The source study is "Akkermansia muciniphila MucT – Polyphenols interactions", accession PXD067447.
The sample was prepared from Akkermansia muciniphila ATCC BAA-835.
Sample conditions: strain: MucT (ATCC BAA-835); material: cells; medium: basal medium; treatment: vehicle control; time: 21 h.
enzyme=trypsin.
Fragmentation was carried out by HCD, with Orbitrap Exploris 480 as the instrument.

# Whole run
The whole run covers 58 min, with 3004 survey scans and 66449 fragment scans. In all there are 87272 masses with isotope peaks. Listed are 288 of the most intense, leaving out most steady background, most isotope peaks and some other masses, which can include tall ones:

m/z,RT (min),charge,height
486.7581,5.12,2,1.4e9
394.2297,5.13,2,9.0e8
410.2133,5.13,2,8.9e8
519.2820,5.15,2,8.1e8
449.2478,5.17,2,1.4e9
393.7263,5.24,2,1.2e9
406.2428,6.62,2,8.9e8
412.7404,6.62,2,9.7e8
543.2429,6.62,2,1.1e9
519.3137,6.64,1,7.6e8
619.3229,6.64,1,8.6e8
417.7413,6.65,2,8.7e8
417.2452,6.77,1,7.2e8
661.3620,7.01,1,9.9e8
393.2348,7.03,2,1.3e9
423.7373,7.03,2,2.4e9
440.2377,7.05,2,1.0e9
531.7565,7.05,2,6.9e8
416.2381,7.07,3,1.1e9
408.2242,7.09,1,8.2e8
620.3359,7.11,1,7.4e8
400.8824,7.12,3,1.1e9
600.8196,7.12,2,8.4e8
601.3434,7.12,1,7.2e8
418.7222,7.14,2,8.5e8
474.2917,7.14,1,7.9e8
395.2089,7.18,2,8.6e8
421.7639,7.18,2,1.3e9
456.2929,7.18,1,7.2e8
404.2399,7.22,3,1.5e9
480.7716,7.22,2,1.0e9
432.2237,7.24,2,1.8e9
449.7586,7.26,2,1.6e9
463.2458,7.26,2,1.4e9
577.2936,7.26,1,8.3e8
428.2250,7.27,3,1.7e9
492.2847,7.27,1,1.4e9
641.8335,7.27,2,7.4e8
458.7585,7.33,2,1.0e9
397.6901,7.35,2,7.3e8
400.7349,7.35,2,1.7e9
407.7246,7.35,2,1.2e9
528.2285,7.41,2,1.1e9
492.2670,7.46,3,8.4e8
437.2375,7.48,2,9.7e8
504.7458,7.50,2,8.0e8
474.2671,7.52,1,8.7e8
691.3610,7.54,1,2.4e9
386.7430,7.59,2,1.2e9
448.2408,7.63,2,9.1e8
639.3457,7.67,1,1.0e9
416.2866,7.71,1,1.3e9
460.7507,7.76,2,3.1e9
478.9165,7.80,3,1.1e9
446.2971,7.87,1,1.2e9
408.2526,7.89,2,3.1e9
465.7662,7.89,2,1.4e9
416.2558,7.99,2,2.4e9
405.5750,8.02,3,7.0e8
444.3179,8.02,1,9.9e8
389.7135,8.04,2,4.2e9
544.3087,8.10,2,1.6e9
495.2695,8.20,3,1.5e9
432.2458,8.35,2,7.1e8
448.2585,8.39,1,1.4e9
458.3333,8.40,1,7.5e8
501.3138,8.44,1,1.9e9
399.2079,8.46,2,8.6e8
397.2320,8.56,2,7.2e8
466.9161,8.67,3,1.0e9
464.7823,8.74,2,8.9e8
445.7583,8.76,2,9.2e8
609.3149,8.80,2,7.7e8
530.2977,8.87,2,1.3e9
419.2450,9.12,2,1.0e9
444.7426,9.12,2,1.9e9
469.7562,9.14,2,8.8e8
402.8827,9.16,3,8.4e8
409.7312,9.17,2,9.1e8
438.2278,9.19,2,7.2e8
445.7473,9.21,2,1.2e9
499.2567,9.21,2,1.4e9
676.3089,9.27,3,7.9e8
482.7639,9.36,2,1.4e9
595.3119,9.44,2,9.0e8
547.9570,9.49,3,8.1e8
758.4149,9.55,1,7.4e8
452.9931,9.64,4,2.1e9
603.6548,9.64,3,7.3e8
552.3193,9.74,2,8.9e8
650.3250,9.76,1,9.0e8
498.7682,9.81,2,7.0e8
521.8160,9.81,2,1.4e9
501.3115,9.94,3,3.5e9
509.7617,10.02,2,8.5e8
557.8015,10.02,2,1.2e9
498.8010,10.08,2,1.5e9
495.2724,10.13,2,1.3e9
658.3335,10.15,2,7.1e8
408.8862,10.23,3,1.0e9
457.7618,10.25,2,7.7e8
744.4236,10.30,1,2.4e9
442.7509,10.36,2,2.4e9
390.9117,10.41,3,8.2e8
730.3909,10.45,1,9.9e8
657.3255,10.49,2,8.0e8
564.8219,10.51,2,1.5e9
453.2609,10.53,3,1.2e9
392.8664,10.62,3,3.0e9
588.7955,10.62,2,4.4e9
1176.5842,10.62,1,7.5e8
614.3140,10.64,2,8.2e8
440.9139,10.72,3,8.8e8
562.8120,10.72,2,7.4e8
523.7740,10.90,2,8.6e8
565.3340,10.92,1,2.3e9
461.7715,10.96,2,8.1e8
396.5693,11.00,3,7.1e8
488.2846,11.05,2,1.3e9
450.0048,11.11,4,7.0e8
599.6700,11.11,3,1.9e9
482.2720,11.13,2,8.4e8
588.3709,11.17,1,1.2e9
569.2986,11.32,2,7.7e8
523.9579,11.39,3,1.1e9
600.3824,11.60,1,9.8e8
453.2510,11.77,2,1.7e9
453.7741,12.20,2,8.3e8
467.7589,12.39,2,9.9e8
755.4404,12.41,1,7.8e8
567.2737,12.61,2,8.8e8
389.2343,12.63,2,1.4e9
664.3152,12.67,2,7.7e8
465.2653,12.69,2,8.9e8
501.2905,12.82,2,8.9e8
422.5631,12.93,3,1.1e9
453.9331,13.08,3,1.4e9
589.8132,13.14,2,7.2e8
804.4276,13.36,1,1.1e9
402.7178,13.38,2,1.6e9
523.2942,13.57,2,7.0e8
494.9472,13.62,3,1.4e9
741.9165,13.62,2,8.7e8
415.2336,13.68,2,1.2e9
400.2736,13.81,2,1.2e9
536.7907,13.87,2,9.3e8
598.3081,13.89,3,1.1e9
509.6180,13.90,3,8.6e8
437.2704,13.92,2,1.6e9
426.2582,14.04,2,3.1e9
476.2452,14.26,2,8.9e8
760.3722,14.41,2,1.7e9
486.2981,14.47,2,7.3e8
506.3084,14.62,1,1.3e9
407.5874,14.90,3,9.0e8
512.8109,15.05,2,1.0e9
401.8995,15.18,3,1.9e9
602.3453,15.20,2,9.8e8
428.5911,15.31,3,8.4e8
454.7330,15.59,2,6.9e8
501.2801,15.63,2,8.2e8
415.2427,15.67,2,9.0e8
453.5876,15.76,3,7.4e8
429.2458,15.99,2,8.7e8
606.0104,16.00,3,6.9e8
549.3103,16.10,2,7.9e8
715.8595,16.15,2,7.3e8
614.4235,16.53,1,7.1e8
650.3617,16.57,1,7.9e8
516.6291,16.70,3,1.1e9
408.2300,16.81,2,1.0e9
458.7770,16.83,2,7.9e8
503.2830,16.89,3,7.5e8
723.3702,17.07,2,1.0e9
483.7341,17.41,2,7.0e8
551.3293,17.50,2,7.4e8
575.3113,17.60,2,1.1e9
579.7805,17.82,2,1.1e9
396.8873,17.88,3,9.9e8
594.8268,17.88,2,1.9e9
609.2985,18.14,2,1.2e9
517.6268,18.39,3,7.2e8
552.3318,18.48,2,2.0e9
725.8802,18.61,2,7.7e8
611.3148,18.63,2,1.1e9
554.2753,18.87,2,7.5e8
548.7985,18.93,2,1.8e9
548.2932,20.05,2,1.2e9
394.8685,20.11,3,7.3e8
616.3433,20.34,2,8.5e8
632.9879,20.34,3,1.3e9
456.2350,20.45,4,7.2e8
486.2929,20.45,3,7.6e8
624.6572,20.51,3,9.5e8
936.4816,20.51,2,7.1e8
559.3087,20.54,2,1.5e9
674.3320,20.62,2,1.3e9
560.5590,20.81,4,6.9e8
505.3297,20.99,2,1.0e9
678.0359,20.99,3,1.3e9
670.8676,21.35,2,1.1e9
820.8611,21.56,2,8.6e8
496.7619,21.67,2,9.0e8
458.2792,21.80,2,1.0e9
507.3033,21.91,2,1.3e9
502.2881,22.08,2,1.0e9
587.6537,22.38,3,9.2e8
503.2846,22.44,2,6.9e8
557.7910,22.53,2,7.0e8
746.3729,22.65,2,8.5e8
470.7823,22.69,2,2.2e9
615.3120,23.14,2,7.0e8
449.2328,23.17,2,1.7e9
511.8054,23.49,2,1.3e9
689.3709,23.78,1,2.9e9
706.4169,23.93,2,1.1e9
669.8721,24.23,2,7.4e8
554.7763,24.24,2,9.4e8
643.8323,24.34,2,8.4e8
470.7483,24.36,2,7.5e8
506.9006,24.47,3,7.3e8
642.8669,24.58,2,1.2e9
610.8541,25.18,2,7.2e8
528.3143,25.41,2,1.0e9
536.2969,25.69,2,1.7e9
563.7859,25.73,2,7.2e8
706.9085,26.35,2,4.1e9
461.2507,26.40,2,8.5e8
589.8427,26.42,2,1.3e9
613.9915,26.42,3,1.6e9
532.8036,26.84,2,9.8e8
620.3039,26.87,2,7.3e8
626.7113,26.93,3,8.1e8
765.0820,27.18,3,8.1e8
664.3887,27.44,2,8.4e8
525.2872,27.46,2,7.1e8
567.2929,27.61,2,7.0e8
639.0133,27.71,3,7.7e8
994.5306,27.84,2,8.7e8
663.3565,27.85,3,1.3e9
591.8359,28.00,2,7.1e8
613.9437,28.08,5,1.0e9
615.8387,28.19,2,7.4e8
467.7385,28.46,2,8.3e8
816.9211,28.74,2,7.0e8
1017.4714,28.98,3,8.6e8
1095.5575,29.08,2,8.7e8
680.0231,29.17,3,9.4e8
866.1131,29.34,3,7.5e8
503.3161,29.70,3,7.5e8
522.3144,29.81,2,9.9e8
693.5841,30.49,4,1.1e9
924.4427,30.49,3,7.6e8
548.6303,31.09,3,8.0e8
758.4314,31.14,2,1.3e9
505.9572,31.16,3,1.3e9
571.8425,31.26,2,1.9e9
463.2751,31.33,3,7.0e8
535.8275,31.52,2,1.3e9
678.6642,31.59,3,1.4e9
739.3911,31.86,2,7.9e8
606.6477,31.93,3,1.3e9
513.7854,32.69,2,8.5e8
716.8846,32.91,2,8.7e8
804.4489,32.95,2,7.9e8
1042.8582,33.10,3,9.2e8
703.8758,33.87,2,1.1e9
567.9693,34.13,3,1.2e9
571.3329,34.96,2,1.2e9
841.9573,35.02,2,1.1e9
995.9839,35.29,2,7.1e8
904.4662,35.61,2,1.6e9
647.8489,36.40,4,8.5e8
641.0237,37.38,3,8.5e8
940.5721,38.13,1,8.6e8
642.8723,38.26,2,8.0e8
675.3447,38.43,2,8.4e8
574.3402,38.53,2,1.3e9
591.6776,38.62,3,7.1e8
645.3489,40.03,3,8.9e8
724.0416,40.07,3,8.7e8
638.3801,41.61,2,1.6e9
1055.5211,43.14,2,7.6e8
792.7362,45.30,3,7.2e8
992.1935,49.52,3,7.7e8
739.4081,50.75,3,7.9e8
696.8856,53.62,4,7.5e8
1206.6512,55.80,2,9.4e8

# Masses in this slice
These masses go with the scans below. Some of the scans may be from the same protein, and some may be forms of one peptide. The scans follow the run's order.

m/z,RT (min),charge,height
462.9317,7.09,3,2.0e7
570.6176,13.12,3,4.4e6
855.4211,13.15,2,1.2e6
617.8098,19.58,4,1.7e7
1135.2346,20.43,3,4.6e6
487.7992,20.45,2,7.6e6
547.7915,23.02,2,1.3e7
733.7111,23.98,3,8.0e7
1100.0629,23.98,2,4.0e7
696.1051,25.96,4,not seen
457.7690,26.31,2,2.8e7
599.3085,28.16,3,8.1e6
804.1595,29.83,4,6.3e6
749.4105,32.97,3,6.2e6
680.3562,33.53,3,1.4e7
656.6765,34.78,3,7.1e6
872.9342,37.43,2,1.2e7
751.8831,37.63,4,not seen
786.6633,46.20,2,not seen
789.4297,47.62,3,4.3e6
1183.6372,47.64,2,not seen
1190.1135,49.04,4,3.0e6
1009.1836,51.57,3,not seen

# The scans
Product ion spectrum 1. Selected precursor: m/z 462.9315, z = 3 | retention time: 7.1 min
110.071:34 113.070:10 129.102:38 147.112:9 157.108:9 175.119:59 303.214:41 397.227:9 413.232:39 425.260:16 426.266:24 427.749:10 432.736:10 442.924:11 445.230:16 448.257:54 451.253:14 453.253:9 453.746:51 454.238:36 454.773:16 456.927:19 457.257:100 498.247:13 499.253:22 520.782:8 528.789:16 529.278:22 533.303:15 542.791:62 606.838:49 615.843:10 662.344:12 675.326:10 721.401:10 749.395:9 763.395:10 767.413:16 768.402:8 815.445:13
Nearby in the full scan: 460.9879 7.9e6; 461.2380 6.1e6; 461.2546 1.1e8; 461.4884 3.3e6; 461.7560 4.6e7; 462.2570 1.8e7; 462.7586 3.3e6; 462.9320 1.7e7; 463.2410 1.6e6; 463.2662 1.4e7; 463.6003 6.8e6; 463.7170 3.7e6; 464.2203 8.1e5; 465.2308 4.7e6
Candidates, best first:
1. TRRPLTETEKR, very strong
Source protein: peptide-methionine (R)-S-oxide reductase (Amuc_1329, B2UKN0)
Ions assigned: 457.257 (precursor-NH3+++) | 542.791 (b9++) | 175.119 (y1) | 606.838 (b10++) | 303.214 (y2) | 456.927 (precursor-H2O+++) | 445.230 (int. LTET) | 533.303 (y4) | 662.344 (y5) | 763.395 (y6) | 427.749 (b7++) | 397.227 (b3-NH3) | 157.108 (y1-H2O)

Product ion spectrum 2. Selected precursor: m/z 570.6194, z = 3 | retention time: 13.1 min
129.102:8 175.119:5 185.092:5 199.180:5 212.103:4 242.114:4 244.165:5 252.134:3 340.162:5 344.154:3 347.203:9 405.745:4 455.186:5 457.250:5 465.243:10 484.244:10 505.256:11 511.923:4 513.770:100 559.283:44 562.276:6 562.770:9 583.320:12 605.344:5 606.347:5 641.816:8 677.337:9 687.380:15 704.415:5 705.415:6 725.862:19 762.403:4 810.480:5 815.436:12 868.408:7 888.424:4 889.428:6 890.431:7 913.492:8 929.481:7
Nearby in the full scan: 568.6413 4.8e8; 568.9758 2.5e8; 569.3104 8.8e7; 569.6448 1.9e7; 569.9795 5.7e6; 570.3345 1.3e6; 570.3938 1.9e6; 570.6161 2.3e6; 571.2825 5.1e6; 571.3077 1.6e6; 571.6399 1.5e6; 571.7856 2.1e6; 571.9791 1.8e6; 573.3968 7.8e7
Candidates, best first:
1. ASTPAWNRQDPQNPK, strong
Source protein: Sulfatase-modifying factor enzyme-like domain-containing protein (Amuc_0993, B2UQT6)
Ions assigned: 725.862 (y12++) | 583.320 (y5) | 484.244 (y12+++) | 677.337 (y11++) | 129.102 (y1-H2O) | 641.816 (y10++) | 244.165 (y2) | 242.114 (b3-H2O)

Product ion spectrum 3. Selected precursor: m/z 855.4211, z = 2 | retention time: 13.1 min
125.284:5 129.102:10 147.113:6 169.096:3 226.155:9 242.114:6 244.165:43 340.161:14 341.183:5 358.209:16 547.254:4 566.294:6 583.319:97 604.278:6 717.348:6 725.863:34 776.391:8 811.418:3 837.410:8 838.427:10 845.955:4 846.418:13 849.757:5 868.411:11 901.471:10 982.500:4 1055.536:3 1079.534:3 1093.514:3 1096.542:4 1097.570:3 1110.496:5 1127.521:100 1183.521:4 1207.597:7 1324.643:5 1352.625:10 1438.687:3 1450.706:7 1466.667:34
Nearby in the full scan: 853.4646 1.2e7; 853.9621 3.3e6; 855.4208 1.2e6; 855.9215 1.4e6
The same neutral mass as scan 2, in a different charge state and at about the same time. Recurring here: scan 2's y2, y5 and y12++.
Candidates, best first:
1. ASTPAWNRQDPQNPK, very strong
Source protein: Sulfatase-modifying factor enzyme-like domain-containing protein (Amuc_0993, B2UQT6)
Ions assigned: 1127.521 (b10) | 583.319 (y5) | 244.165 (y2) | 725.863 (y12++) | 1466.667 (b13) | 358.209 (y3) | 340.161 (int. PQN) | 846.418 (precursor-H2O++) | 1352.625 (b12) | 129.102 (y1-H2O) | 226.155 (y2-H2O) | 776.391 (y13++) | 1450.706 (y12) | 604.278 (b11-NH3++) | 717.348 (y12-NH3++) | 566.294 (y5-NH3) | 147.113 (y1) | 242.114 (b3-H2O) | 1110.496 (b10-NH3) | 341.183 (y3-NH3) | 1324.643 (a12) | 982.500 (y8) | 1096.542 (y9) | 1079.534 (y9-NH3) | 1438.687 (a13) | 169.096 (int. PA)

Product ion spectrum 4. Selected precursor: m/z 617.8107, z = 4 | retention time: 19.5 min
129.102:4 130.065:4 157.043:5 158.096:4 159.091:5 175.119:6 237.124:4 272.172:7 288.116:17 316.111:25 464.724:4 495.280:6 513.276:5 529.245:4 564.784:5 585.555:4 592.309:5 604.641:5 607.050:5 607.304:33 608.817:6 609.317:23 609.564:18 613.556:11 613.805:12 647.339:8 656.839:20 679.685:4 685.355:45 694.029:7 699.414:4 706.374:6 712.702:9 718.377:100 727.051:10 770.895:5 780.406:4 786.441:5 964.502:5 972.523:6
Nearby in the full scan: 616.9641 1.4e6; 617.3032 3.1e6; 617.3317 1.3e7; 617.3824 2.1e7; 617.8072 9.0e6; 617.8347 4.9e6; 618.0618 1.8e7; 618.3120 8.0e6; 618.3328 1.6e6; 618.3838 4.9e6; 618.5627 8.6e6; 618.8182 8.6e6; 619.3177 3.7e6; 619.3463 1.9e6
Candidates, best first: no peptide assigned

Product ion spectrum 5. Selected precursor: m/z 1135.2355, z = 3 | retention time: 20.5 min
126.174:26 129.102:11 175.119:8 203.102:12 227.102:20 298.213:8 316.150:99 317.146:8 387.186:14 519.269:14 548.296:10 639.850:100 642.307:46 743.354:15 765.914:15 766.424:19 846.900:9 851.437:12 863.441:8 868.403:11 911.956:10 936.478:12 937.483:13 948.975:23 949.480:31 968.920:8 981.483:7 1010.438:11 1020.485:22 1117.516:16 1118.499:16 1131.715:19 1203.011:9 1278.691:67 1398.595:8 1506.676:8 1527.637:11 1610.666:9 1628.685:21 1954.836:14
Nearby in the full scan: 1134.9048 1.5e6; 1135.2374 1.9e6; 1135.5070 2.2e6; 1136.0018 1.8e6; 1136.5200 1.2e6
Candidates, best first: unidentified

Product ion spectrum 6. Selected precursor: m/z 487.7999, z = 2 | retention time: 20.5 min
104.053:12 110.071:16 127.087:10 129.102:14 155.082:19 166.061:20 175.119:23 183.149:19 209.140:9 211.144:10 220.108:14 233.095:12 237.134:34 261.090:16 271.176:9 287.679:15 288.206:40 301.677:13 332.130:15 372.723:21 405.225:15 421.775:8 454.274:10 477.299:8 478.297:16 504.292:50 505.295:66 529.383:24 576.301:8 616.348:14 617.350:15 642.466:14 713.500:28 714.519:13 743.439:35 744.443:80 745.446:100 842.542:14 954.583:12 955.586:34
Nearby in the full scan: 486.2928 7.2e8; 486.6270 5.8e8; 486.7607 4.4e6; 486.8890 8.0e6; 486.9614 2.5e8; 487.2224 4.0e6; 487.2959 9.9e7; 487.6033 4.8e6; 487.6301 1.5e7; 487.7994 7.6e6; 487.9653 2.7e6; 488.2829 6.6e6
Candidates, best first:
1. MEAIKIIR with an M+1 precursor, very strong
Source protein: Methylated-DNA--protein-cysteine methyltransferase (Amuc_1567, B2ULK1)
Ions assigned: 288.206 (y2) | 713.500 (y6) | 529.383 (y4) | 175.119 (y1) | 478.297 (precursor-H2O++) | 261.090 (b2) | 332.130 (b3) | 642.466 (y5) | 842.542 (y7) | 233.095 (a2) | 104.053 (immonium M) | 271.176 (y2-NH3) | 421.775 (y7++)

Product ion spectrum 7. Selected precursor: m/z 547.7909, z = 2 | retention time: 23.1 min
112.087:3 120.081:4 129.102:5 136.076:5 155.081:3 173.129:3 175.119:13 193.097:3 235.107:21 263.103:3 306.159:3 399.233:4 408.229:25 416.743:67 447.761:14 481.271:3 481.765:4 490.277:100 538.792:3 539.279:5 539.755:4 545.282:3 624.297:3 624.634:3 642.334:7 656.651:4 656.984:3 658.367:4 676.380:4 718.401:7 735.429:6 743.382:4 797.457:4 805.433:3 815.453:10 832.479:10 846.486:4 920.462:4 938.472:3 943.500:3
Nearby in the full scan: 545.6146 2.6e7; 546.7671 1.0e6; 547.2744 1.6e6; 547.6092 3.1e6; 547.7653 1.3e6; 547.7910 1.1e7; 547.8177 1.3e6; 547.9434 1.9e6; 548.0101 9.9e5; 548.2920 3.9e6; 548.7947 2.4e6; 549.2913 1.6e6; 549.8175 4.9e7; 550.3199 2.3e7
Candidates, best first:
1. DFPGYALRR, very strong
Source protein: Putative beta-lactamase-inhibitor-like PepSY-like domain-containing protein (Amuc_0895, B2UQJ3)
Ions assigned: 490.277 (y8++) | 416.743 (y7++) | 408.229 (y7-NH3++) | 235.107 (a2) | 175.119 (y1) | 832.479 (y7) | 815.453 (y7-NH3) | 718.401 (y6-NH3) | 735.429 (y6) | 136.076 (immonium Y) | 539.279 (precursor-NH3++) | 481.765 (y8-NH3++) | 120.081 (immonium F) | 658.367 (int. PGYALR) | 920.462 (b8) | 155.081 (int. PG) | 263.103 (b2) | 112.087 (immonium R-NH3)

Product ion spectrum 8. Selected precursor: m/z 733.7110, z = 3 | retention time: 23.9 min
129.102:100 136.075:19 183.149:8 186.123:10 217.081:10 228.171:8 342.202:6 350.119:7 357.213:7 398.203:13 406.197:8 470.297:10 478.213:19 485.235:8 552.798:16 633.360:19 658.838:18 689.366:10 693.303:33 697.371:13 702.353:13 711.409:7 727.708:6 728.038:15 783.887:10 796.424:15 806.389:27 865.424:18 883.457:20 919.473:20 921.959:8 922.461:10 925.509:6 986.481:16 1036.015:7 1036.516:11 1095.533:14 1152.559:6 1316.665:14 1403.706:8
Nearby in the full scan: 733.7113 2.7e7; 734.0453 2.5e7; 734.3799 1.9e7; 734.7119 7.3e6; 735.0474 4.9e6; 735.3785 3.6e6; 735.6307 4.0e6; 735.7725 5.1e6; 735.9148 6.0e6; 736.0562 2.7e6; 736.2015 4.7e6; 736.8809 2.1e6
Candidates, best first:
1. KVELYYSPDGKLLSQKTDD, very strong
Source protein: Putative beta-lactamase-inhibitor-like PepSY-like domain-containing protein (Amuc_0895, B2UQJ3)
Ions assigned: 693.303 (y6) | 806.389 (y7) | 919.473 (y8) | 883.457 (b7) | 136.075 (immonium Y) | 478.213 (y4) | 633.360 (b5) | 865.424 (y15++) | 658.838 (y12++) | 552.798 (y10++) | 986.481 (y17++) | 796.424 (b6) | 728.038 (precursor-NH3+++) | 1316.665 (y12) | 1095.533 (b9) | 398.203 (int. PDGK) | 697.371 (b12++) | 702.353 (y13++) | 1036.516 (y18++ iso1) | 922.461 (y16++ iso1) | 470.297 (b4) | 186.123 (int. GK) | 783.887 (y14++) | 217.081 (int. TD) | 406.197 (int. ELY) | 921.959 (y16++) | 228.171 (b2) | 1403.706 (y13) | 350.119 (y3) | 357.213 (b3) | 1036.015 (y18++) | 1152.559 (b10) | 727.708 (precursor-H2O+++) | 342.202 (int. VEL) | 925.509 (b16++)

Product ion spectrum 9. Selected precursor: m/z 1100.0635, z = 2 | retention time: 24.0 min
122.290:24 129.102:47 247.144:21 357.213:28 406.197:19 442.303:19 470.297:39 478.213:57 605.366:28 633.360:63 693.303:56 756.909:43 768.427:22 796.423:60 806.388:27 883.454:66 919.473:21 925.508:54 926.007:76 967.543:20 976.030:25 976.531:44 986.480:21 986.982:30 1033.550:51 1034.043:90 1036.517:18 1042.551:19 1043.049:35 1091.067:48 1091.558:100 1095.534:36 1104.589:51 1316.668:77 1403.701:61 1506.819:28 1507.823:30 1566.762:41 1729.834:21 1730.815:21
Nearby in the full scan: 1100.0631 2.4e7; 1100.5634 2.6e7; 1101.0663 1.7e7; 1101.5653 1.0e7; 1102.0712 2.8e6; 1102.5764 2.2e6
The same neutral mass as scan 8, in a different charge state and at about the same time. The peaks in common include that scan's b16++, y4, y6, y7, y8, y12, y13 and y17++.
Candidates, best first:
1. KVELYYSPDGKLLSQKTDD, very strong
Source protein: Putative beta-lactamase-inhibitor-like PepSY-like domain-containing protein (Amuc_0895, B2UQJ3)
Ions assigned: 1091.558 (precursor-NH3++) | 1034.043 (b18++ iso1) | 1316.668 (y12) | 926.007 (b16++ iso1) | 883.454 (b7) | 633.360 (b5) | 1403.701 (y13) | 796.423 (b6) | 478.213 (y4) | 693.303 (y6) | 925.508 (b16++) | 1033.550 (b18++) | 1104.589 (y10) | 976.531 (b17++ iso1) | 1566.762 (y14) | 470.297 (b4) | 1095.534 (b9) | 986.982 (y17++ iso1) | 1507.823 (b13 iso1) | 357.213 (b3) | 1506.819 (b13) | 605.366 (a5) | 806.388 (y7) | 976.030 (b17++) | 768.427 (a6) | 1729.834 (y15) | 919.473 (y8) | 986.480 (y17++) | 442.303 (a4) | 406.197 (int. ELY)

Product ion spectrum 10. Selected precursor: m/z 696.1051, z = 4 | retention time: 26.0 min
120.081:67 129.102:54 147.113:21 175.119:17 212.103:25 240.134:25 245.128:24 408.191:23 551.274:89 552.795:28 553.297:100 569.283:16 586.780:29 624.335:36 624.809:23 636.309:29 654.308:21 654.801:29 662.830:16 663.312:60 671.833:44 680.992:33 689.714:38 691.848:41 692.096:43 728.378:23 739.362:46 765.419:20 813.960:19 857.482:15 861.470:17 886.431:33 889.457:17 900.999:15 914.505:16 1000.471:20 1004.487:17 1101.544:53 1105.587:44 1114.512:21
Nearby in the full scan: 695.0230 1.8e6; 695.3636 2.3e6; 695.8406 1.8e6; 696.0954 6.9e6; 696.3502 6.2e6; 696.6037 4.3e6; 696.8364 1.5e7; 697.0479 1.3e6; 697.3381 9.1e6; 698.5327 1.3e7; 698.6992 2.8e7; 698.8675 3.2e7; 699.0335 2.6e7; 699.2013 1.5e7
Candidates, best first: no peptide assigned

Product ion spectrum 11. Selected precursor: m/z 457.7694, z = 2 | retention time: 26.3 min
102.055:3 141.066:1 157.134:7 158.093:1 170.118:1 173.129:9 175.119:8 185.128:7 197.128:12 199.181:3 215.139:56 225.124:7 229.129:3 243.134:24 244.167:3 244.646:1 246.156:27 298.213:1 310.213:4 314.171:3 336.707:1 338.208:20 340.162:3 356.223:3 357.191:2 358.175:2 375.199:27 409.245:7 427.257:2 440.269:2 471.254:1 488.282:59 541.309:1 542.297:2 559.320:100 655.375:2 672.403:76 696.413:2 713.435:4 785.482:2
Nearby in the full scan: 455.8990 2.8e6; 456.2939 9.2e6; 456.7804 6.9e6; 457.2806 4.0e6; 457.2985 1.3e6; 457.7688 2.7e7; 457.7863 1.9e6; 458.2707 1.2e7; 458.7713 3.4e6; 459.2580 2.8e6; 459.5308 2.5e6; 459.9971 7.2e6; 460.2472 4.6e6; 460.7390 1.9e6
Candidates, best first:
1. ELLALEAR, very strong
Source protein: Methylated-DNA--protein-cysteine methyltransferase (Amuc_1567, B2ULK1)
Ions assigned: 559.320 (y5) | 672.403 (y6) | 488.282 (y4) | 215.139 (a2) | 375.199 (y3) | 246.156 (y2) | 243.134 (b2) | 338.208 (b3-H2O) | 175.119 (y1) | 225.124 (b2-H2O) | 185.128 (int. LA) | 157.134 (int. LA-CO) | 409.245 (b4-H2O) | 229.129 (y2-NH3) | 314.171 (int. ALE) | 102.055 (a1) | 358.175 (y3-NH3) | 357.191 (y3-H2O) | 427.257 (b4) | 785.482 (y7) | 542.297 (y5-NH3) | 655.375 (y6-NH3) | 336.707 (y6++) | 158.093 (y1-NH3) | 298.213 (int. LLA) | 471.254 (y4-NH3) | 541.309 (y5-H2O) | 244.646 (y4++)

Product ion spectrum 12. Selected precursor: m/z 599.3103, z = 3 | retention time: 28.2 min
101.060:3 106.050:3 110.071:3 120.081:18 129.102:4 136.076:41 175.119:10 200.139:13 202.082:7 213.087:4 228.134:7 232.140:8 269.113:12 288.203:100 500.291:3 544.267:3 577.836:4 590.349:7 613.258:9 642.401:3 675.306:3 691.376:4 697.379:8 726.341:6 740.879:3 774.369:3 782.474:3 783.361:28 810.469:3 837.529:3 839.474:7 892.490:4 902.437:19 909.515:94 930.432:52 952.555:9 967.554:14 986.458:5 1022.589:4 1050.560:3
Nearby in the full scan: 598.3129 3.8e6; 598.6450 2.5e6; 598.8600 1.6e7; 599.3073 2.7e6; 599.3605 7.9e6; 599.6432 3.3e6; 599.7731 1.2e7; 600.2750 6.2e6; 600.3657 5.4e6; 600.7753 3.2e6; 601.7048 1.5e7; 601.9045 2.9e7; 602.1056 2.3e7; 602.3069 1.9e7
Candidates, best first:
1. VVRPMNIPDVMTMHR, strong
Source protein: Sulfatase-modifying factor enzyme-like domain-containing protein (Amuc_0993, B2UQT6)
Ions assigned: 175.119 (y1) | 697.379 (b6) | 986.458 (y8) | 782.474 (a7) | 675.306 (y5) | 544.267 (y4) | 810.469 (b7) | 774.369 (y6) | 110.071 (immonium H)
Another precursor seems to contribute: DREPDIGFYS, charge 2, m/z 599.77; its peaks: 106.050 (y1) | 269.113 (y2) | 613.258 (b5) | 726.341 (b6) | 783.361 (b7) | 930.432 (b8)

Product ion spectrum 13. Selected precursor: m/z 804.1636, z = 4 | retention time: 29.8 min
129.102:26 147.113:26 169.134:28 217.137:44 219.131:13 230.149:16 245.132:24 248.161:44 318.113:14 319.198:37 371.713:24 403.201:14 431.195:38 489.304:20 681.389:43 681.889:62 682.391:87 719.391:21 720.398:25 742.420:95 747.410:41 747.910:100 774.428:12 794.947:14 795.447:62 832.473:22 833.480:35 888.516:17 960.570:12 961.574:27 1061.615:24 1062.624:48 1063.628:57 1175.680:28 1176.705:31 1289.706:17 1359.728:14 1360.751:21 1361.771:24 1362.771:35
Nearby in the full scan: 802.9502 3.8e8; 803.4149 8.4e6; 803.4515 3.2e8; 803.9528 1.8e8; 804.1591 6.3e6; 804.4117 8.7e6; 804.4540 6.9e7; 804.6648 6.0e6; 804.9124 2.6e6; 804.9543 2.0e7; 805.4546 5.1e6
Candidates, best first:
1. QIHQLIEASGNPARFESYTETVPAAGASLR, weak
Source protein: Sulfatase-modifying factor enzyme-like domain-containing protein (Amuc_0993, B2UQT6), if the peptide is right
Ions assigned: 742.420 (y8) | 245.132 (b4-H2O++) | 371.713 (y8++) | 1359.728 (b13)
Another precursor seems to contribute: IMGEITKITEGIATK, charge 2, m/z 802.95; its peaks: 147.113 (y1) | 248.161 (y2) | 319.198 (y3) | 431.195 (b4) | 489.304 (y5) | 719.391 (y7) | 832.473 (y8) | 960.570 (y9) | 1061.615 (y10)

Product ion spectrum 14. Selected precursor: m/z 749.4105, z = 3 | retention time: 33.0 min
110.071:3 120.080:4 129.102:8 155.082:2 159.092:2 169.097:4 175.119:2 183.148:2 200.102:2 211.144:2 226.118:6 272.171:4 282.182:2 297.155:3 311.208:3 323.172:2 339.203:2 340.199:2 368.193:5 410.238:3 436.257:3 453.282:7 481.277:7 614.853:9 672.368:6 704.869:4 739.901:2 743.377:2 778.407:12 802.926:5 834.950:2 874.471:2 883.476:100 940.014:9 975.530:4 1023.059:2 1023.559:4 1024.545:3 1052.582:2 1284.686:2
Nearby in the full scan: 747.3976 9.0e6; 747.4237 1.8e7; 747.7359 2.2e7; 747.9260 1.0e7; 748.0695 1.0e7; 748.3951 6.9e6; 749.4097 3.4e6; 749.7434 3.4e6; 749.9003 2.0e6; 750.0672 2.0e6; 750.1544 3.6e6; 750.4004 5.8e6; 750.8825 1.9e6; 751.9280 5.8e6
Candidates, best first:
1. AAGPALPIPDDLPSRELVGTTR, strong
Source protein: Sulfatase-modifying factor enzyme-like domain-containing protein (Amuc_0993, B2UQT6)
Ions assigned: 883.476 (y16++) | 778.407 (y14++) | 614.853 (y11++) | 940.014 (y17++) | 481.277 (b6) | 453.282 (a6) | 226.118 (int. AGP) | 672.368 (y12++) | 368.193 (b5) | 975.530 (y18++) | 169.097 (int. PA) | 297.155 (b4) | 1052.582 (y20++) | 282.182 (int. PAL) | 175.119 (y1) | 340.199 (a5) | 183.148 (int. LP-CO) | 211.144 (int. LP) | 834.950 (y15++) | 200.102 (b3) | 874.471 (y16-H2O++) | 155.082 (int. GP) | 339.203 (int. GPAL)

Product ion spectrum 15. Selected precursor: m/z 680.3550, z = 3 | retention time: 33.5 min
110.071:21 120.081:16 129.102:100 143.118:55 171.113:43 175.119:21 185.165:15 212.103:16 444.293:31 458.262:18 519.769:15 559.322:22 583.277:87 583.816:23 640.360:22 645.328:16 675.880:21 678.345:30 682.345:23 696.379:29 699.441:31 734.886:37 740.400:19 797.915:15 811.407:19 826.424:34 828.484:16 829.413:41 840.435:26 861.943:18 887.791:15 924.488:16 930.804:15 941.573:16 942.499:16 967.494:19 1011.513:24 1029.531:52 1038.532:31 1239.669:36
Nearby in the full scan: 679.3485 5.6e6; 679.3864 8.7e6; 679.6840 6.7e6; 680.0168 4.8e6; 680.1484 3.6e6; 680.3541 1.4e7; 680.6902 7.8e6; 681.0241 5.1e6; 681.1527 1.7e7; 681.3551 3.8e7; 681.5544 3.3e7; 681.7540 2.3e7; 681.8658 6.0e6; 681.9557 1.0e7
Candidates, best first:
1. AVASANATNPISIFVPC(+71.04)HR, weak
Source protein: Methylated-DNA--protein-cysteine methyltransferase (Amuc_1567, B2ULK1), if the peptide is right
Ions assigned: 583.277 (y4) | 143.118 (a2) | 1029.531 (y8) | 171.113 (b2) | 829.413 (y6) | 1239.669 (y10) | 1011.513 (y8-H2O) | 682.345 (y5) | 110.071 (immonium H) | 175.119 (y1) | 120.081 (immonium F) | 212.103 (int. NP) | 942.499 (y7)

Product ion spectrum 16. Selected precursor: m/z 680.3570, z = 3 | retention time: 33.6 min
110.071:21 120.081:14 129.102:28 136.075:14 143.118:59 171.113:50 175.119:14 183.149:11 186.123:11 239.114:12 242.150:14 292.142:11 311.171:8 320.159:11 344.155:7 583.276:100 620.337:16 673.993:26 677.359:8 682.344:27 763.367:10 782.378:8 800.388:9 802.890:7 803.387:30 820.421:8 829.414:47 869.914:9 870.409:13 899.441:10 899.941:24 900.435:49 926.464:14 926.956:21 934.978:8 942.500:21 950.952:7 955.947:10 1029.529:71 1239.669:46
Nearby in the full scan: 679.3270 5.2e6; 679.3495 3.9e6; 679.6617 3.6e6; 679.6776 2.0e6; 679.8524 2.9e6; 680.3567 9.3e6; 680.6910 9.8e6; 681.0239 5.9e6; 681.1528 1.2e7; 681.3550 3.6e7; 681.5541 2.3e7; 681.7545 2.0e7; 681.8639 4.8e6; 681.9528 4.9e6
Candidates, best first:
1. AVASANATNPISIFVPC(+71.04)HR, moderate
Source protein: Methylated-DNA--protein-cysteine methyltransferase (Amuc_1567, B2ULK1), if the peptide is right
Ions assigned: 583.276 (y4) | 1029.529 (y8) | 143.118 (a2) | 171.113 (b2) | 829.414 (y6) | 1239.669 (y10) | 682.344 (y5) | 110.071 (immonium H) | 942.500 (y7) | 620.337 (y10++) | 120.081 (immonium F) | 926.464 (y17-NH3++) | 175.119 (y1) | 242.150 (b3) | 292.142 (y4++) | 800.388 (b9) | 311.171 (b4-H2O) | 677.359 (y11++) | 782.378 (b9-H2O) | 820.421 (y14++) | 934.978 (y17++) | 344.155 (int. ASAN)

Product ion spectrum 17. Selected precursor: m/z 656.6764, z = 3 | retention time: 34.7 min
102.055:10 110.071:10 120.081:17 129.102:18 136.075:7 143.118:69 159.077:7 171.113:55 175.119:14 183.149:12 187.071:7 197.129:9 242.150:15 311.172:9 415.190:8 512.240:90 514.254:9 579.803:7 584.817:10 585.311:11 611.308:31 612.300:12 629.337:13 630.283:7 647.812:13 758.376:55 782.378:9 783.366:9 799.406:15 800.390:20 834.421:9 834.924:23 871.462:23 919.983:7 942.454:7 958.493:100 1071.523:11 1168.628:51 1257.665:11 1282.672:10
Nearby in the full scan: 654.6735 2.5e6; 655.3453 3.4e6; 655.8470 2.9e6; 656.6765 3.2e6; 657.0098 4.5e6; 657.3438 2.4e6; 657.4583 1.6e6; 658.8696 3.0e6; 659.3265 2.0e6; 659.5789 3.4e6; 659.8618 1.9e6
Candidates, best first:
1. AVASANATNPISIFVPCHR, very strong
Source protein: Methylated-DNA--protein-cysteine methyltransferase (Amuc_1567, B2ULK1)
Ions assigned: 958.493 (y8) | 512.240 (y4) | 143.118 (a2) | 758.376 (y6) | 171.113 (b2) | 1168.628 (y10) | 611.308 (y5) | 871.462 (y7) | 800.390 (b9) | 120.081 (immonium F) | 242.150 (b3) | 175.119 (y1) | 584.817 (y10++) | 1282.672 (y11) | 110.071 (immonium H) | 782.378 (b9-H2O) | 311.172 (b4-H2O) | 783.366 (b9-NH3) | 197.129 (int. VP) | 415.190 (y3) | 159.077 (int. AS)

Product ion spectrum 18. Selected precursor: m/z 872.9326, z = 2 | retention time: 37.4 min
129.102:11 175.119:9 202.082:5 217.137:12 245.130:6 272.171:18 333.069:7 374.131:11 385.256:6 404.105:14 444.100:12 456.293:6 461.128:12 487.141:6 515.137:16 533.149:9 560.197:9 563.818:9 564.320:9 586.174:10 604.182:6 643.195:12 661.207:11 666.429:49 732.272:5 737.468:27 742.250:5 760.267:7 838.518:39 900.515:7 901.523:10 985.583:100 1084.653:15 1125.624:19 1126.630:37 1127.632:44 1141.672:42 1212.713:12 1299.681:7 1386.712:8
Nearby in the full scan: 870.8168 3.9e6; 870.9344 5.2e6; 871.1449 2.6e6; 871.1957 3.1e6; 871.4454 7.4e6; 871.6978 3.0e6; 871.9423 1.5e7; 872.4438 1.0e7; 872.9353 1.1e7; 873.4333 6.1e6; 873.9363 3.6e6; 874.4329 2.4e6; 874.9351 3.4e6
Candidates, best first:
1. M(+15.99)NICMSIYRSIELR, very weak
2. MNICM(+15.99)SIYRSIELR, very weak
Source protein: Uncharacterized protein (Amuc_1395, B2UKU6), if the peptide is right
Ions assigned for the first candidate: 175.119 (y1)

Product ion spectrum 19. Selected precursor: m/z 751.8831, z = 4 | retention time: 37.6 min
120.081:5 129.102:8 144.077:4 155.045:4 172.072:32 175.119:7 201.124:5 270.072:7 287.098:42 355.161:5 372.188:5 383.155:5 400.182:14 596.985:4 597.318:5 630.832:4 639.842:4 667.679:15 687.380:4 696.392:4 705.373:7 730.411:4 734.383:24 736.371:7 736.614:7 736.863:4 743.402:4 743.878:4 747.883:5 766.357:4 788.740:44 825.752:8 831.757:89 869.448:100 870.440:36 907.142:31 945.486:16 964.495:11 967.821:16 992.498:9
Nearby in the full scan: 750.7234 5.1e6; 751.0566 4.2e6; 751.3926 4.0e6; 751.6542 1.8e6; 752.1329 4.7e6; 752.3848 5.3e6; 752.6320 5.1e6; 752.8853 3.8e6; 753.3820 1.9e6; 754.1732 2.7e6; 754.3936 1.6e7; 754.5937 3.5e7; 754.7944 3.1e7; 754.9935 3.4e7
Candidates, best first: unidentified

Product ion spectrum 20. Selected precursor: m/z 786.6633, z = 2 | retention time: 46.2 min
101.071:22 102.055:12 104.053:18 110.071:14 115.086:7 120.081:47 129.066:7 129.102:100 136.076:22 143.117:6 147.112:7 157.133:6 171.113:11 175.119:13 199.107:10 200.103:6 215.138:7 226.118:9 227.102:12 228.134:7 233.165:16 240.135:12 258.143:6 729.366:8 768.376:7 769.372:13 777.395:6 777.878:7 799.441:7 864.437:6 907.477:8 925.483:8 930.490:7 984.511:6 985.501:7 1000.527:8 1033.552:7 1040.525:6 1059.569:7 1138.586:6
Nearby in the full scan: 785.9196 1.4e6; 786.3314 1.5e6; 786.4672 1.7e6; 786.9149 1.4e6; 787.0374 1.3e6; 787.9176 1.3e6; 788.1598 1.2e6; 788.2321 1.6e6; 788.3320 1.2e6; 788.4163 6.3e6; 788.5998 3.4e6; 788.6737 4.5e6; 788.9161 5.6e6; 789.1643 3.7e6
Candidates, best first: not identified

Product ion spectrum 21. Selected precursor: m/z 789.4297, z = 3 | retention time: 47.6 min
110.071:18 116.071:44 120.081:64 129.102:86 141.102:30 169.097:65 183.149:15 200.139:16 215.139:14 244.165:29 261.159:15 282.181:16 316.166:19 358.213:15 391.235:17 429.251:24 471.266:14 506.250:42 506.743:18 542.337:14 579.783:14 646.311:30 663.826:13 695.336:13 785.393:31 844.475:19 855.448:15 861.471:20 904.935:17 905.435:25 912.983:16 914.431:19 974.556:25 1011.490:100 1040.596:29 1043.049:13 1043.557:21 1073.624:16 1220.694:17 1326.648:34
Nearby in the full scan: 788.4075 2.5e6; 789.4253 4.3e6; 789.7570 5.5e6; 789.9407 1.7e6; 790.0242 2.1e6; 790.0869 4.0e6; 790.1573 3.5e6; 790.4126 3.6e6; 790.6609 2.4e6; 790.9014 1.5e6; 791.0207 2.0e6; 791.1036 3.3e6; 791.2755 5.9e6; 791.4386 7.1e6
Candidates, best first:
1. APIFILEGGWDELRKEPSLVP, strong
Source protein: Rhodanese domain-containing protein (Amuc_0192, B2UM87)
Ions assigned: 169.097 (b2) | 120.081 (immonium F) | 116.071 (y1) | 141.102 (a2) | 429.251 (b4) | 1043.557 (y18++ iso1) | 282.181 (b3) | 912.983 (y16++) | 358.213 (int. PIF) | 542.337 (b5) | 215.139 (y2) | 1043.049 (y18++)
Another precursor seems to contribute: KNIFDTDAFAKYAADHQFVLLELDFPK, charge 4, m/z 789.91; its peaks: 244.165 (y2) | 391.235 (y3) | 861.471 (y7) | 905.435 (b8) | 974.556 (y8) | 1073.624 (y9) | 1220.694 (y10)

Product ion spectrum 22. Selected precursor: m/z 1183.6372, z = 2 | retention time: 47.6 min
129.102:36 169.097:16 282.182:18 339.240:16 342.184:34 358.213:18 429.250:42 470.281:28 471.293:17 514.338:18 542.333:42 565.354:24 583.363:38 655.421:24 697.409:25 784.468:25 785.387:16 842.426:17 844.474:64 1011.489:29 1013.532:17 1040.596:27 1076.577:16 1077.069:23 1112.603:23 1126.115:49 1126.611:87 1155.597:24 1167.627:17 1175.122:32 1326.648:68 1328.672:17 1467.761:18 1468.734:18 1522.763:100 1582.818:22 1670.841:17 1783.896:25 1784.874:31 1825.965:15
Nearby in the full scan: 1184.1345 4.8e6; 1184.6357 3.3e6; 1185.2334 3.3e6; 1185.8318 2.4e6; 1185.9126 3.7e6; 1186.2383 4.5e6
The same neutral mass as scan 21, at another charge and at about the same time. Recurring here: that scan's b2, b3, b4 and b5.
Candidates, best first:
1. APIFILEGGWDELRKEPSLVP, strong
Source protein: Rhodanese domain-containing protein (Amuc_0192, B2UM87)
Ions assigned: 1126.611 (b20++ iso1) | 1126.115 (b20++) | 429.250 (b4) | 542.333 (b5) | 1175.122 (precursor-NH3++) | 784.468 (b7) | 655.421 (b6) | 1582.818 (y14) | 514.338 (a5) | 282.182 (b3) | 358.213 (int. PIF) | 1328.672 (b12) | 169.097 (b2) | 1076.577 (b19++)
Another precursor seems to contribute: MPIKINFPVPAFPEGASFFTR, charge 2, m/z 1183.63; its peaks: 342.184 (b3) | 470.281 (b4) | 583.363 (b5) | 697.409 (b6) | 844.474 (b7) | 1011.489 (y9) | 1040.596 (b9) | 1326.648 (y12) | 1522.763 (y14)

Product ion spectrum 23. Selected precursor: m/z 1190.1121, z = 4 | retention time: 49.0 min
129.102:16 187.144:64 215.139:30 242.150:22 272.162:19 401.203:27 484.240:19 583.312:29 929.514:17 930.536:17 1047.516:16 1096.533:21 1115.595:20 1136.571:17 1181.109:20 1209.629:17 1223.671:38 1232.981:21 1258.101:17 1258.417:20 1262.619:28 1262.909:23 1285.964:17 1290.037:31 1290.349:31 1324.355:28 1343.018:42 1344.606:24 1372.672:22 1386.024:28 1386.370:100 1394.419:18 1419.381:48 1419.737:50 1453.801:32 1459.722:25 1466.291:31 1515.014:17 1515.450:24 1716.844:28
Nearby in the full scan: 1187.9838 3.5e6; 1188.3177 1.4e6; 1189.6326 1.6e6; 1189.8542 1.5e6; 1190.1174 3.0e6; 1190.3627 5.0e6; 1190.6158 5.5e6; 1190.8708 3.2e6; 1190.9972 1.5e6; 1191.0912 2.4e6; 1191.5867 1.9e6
Candidates, best first: unknown

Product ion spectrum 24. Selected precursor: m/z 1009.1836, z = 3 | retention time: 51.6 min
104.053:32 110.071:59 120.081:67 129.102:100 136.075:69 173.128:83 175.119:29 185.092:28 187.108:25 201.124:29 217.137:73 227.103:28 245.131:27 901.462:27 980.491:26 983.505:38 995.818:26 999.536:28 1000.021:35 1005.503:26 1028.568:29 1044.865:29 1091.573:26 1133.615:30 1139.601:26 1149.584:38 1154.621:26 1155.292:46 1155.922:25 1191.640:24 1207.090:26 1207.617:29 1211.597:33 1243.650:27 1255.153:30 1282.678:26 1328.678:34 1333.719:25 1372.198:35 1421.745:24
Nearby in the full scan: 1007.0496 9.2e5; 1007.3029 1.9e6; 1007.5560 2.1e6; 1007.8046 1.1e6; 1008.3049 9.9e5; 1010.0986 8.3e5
Candidates, best first: unidentified

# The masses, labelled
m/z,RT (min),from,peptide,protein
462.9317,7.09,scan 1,TRRPLTETEKR,peptide-methionine (R)-S-oxide reductase (B2UKN0)
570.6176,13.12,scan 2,ASTPAWNRQDPQNPK,Sulfatase-modifying factor enzyme-like domain-containing protein (B2UQT6)
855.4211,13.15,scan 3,ASTPAWNRQDPQNPK,Sulfatase-modifying factor enzyme-like domain-containing protein (B2UQT6)
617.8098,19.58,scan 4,not assigned,-
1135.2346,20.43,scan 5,not assigned,-
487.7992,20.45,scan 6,MEAIKIIR with an M+1 precursor,Methylated-DNA--protein-cysteine methyltransferase (B2ULK1)
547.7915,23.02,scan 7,DFPGYALRR,Putative beta-lactamase-inhibitor-like PepSY-like domain-containing protein (B2UQJ3)
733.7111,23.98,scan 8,KVELYYSPDGKLLSQKTDD,Putative beta-lactamase-inhibitor-like PepSY-like domain-containing protein (B2UQJ3)
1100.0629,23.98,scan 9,KVELYYSPDGKLLSQKTDD,Putative beta-lactamase-inhibitor-like PepSY-like domain-containing protein (B2UQJ3)
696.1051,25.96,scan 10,not assigned,-
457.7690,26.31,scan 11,ELLALEAR,Methylated-DNA--protein-cysteine methyltransferase (B2ULK1)
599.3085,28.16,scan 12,VVRPMNIPDVMTMHR,Sulfatase-modifying factor enzyme-like domain-containing protein (B2UQT6)
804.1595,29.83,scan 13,QIHQLIEASGNPARFESYTETVPAAGASLR (uncertain),"Sulfatase-modifying factor enzyme-like domain-containing protein (B2UQT6), if the peptide is right"
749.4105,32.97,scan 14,AAGPALPIPDDLPSRELVGTTR,Sulfatase-modifying factor enzyme-like domain-containing protein (B2UQT6)
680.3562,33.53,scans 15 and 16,AVASANATNPISIFVPC(+71.04)HR (uncertain),"Methylated-DNA--protein-cysteine methyltransferase (B2ULK1), if the peptide is right"
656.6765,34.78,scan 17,AVASANATNPISIFVPCHR,Methylated-DNA--protein-cysteine methyltransferase (B2ULK1)
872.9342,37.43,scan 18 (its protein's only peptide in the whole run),M(+15.99)NICMSIYRSIELR (only a guess),"Uncharacterized protein (B2UKU6), if the peptide is right (rests on one peptide)"
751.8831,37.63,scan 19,not assigned,-
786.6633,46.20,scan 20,not assigned,-
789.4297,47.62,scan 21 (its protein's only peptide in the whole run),APIFILEGGWDELRKEPSLVP,Rhodanese domain-containing protein (B2UM87) (rests on one peptide)
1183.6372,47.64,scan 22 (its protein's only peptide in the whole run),APIFILEGGWDELRKEPSLVP,Rhodanese domain-containing protein (B2UM87) (rests on one peptide)
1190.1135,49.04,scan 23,not assigned,-
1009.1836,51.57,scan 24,not assigned,-

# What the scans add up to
- Scans 2, 3, 12 and 14: 3 peptides of Sulfatase-modifying factor enzyme-like domain-containing protein (Amuc_0993, B2UQT6). These scans cover residues 58-79, 349-363 and 378-392 of its 401 residues. Scan 13 may belong here too.
- Scans 6, 11 and 17: 3 peptides of Methylated-DNA--protein-cysteine methyltransferase (Amuc_1567, B2ULK1). These scans cover residues 1-8, 122-140 and 160-167 of its 175 residues. Scans 15 and 16 may belong here too.
- Scans 7, 8 and 9: 2 peptides of Putative beta-lactamase-inhibitor-like PepSY-like domain-containing protein (Amuc_0895, B2UQJ3). These scans cover residues 101-109 and 134-152 of its 152 residues.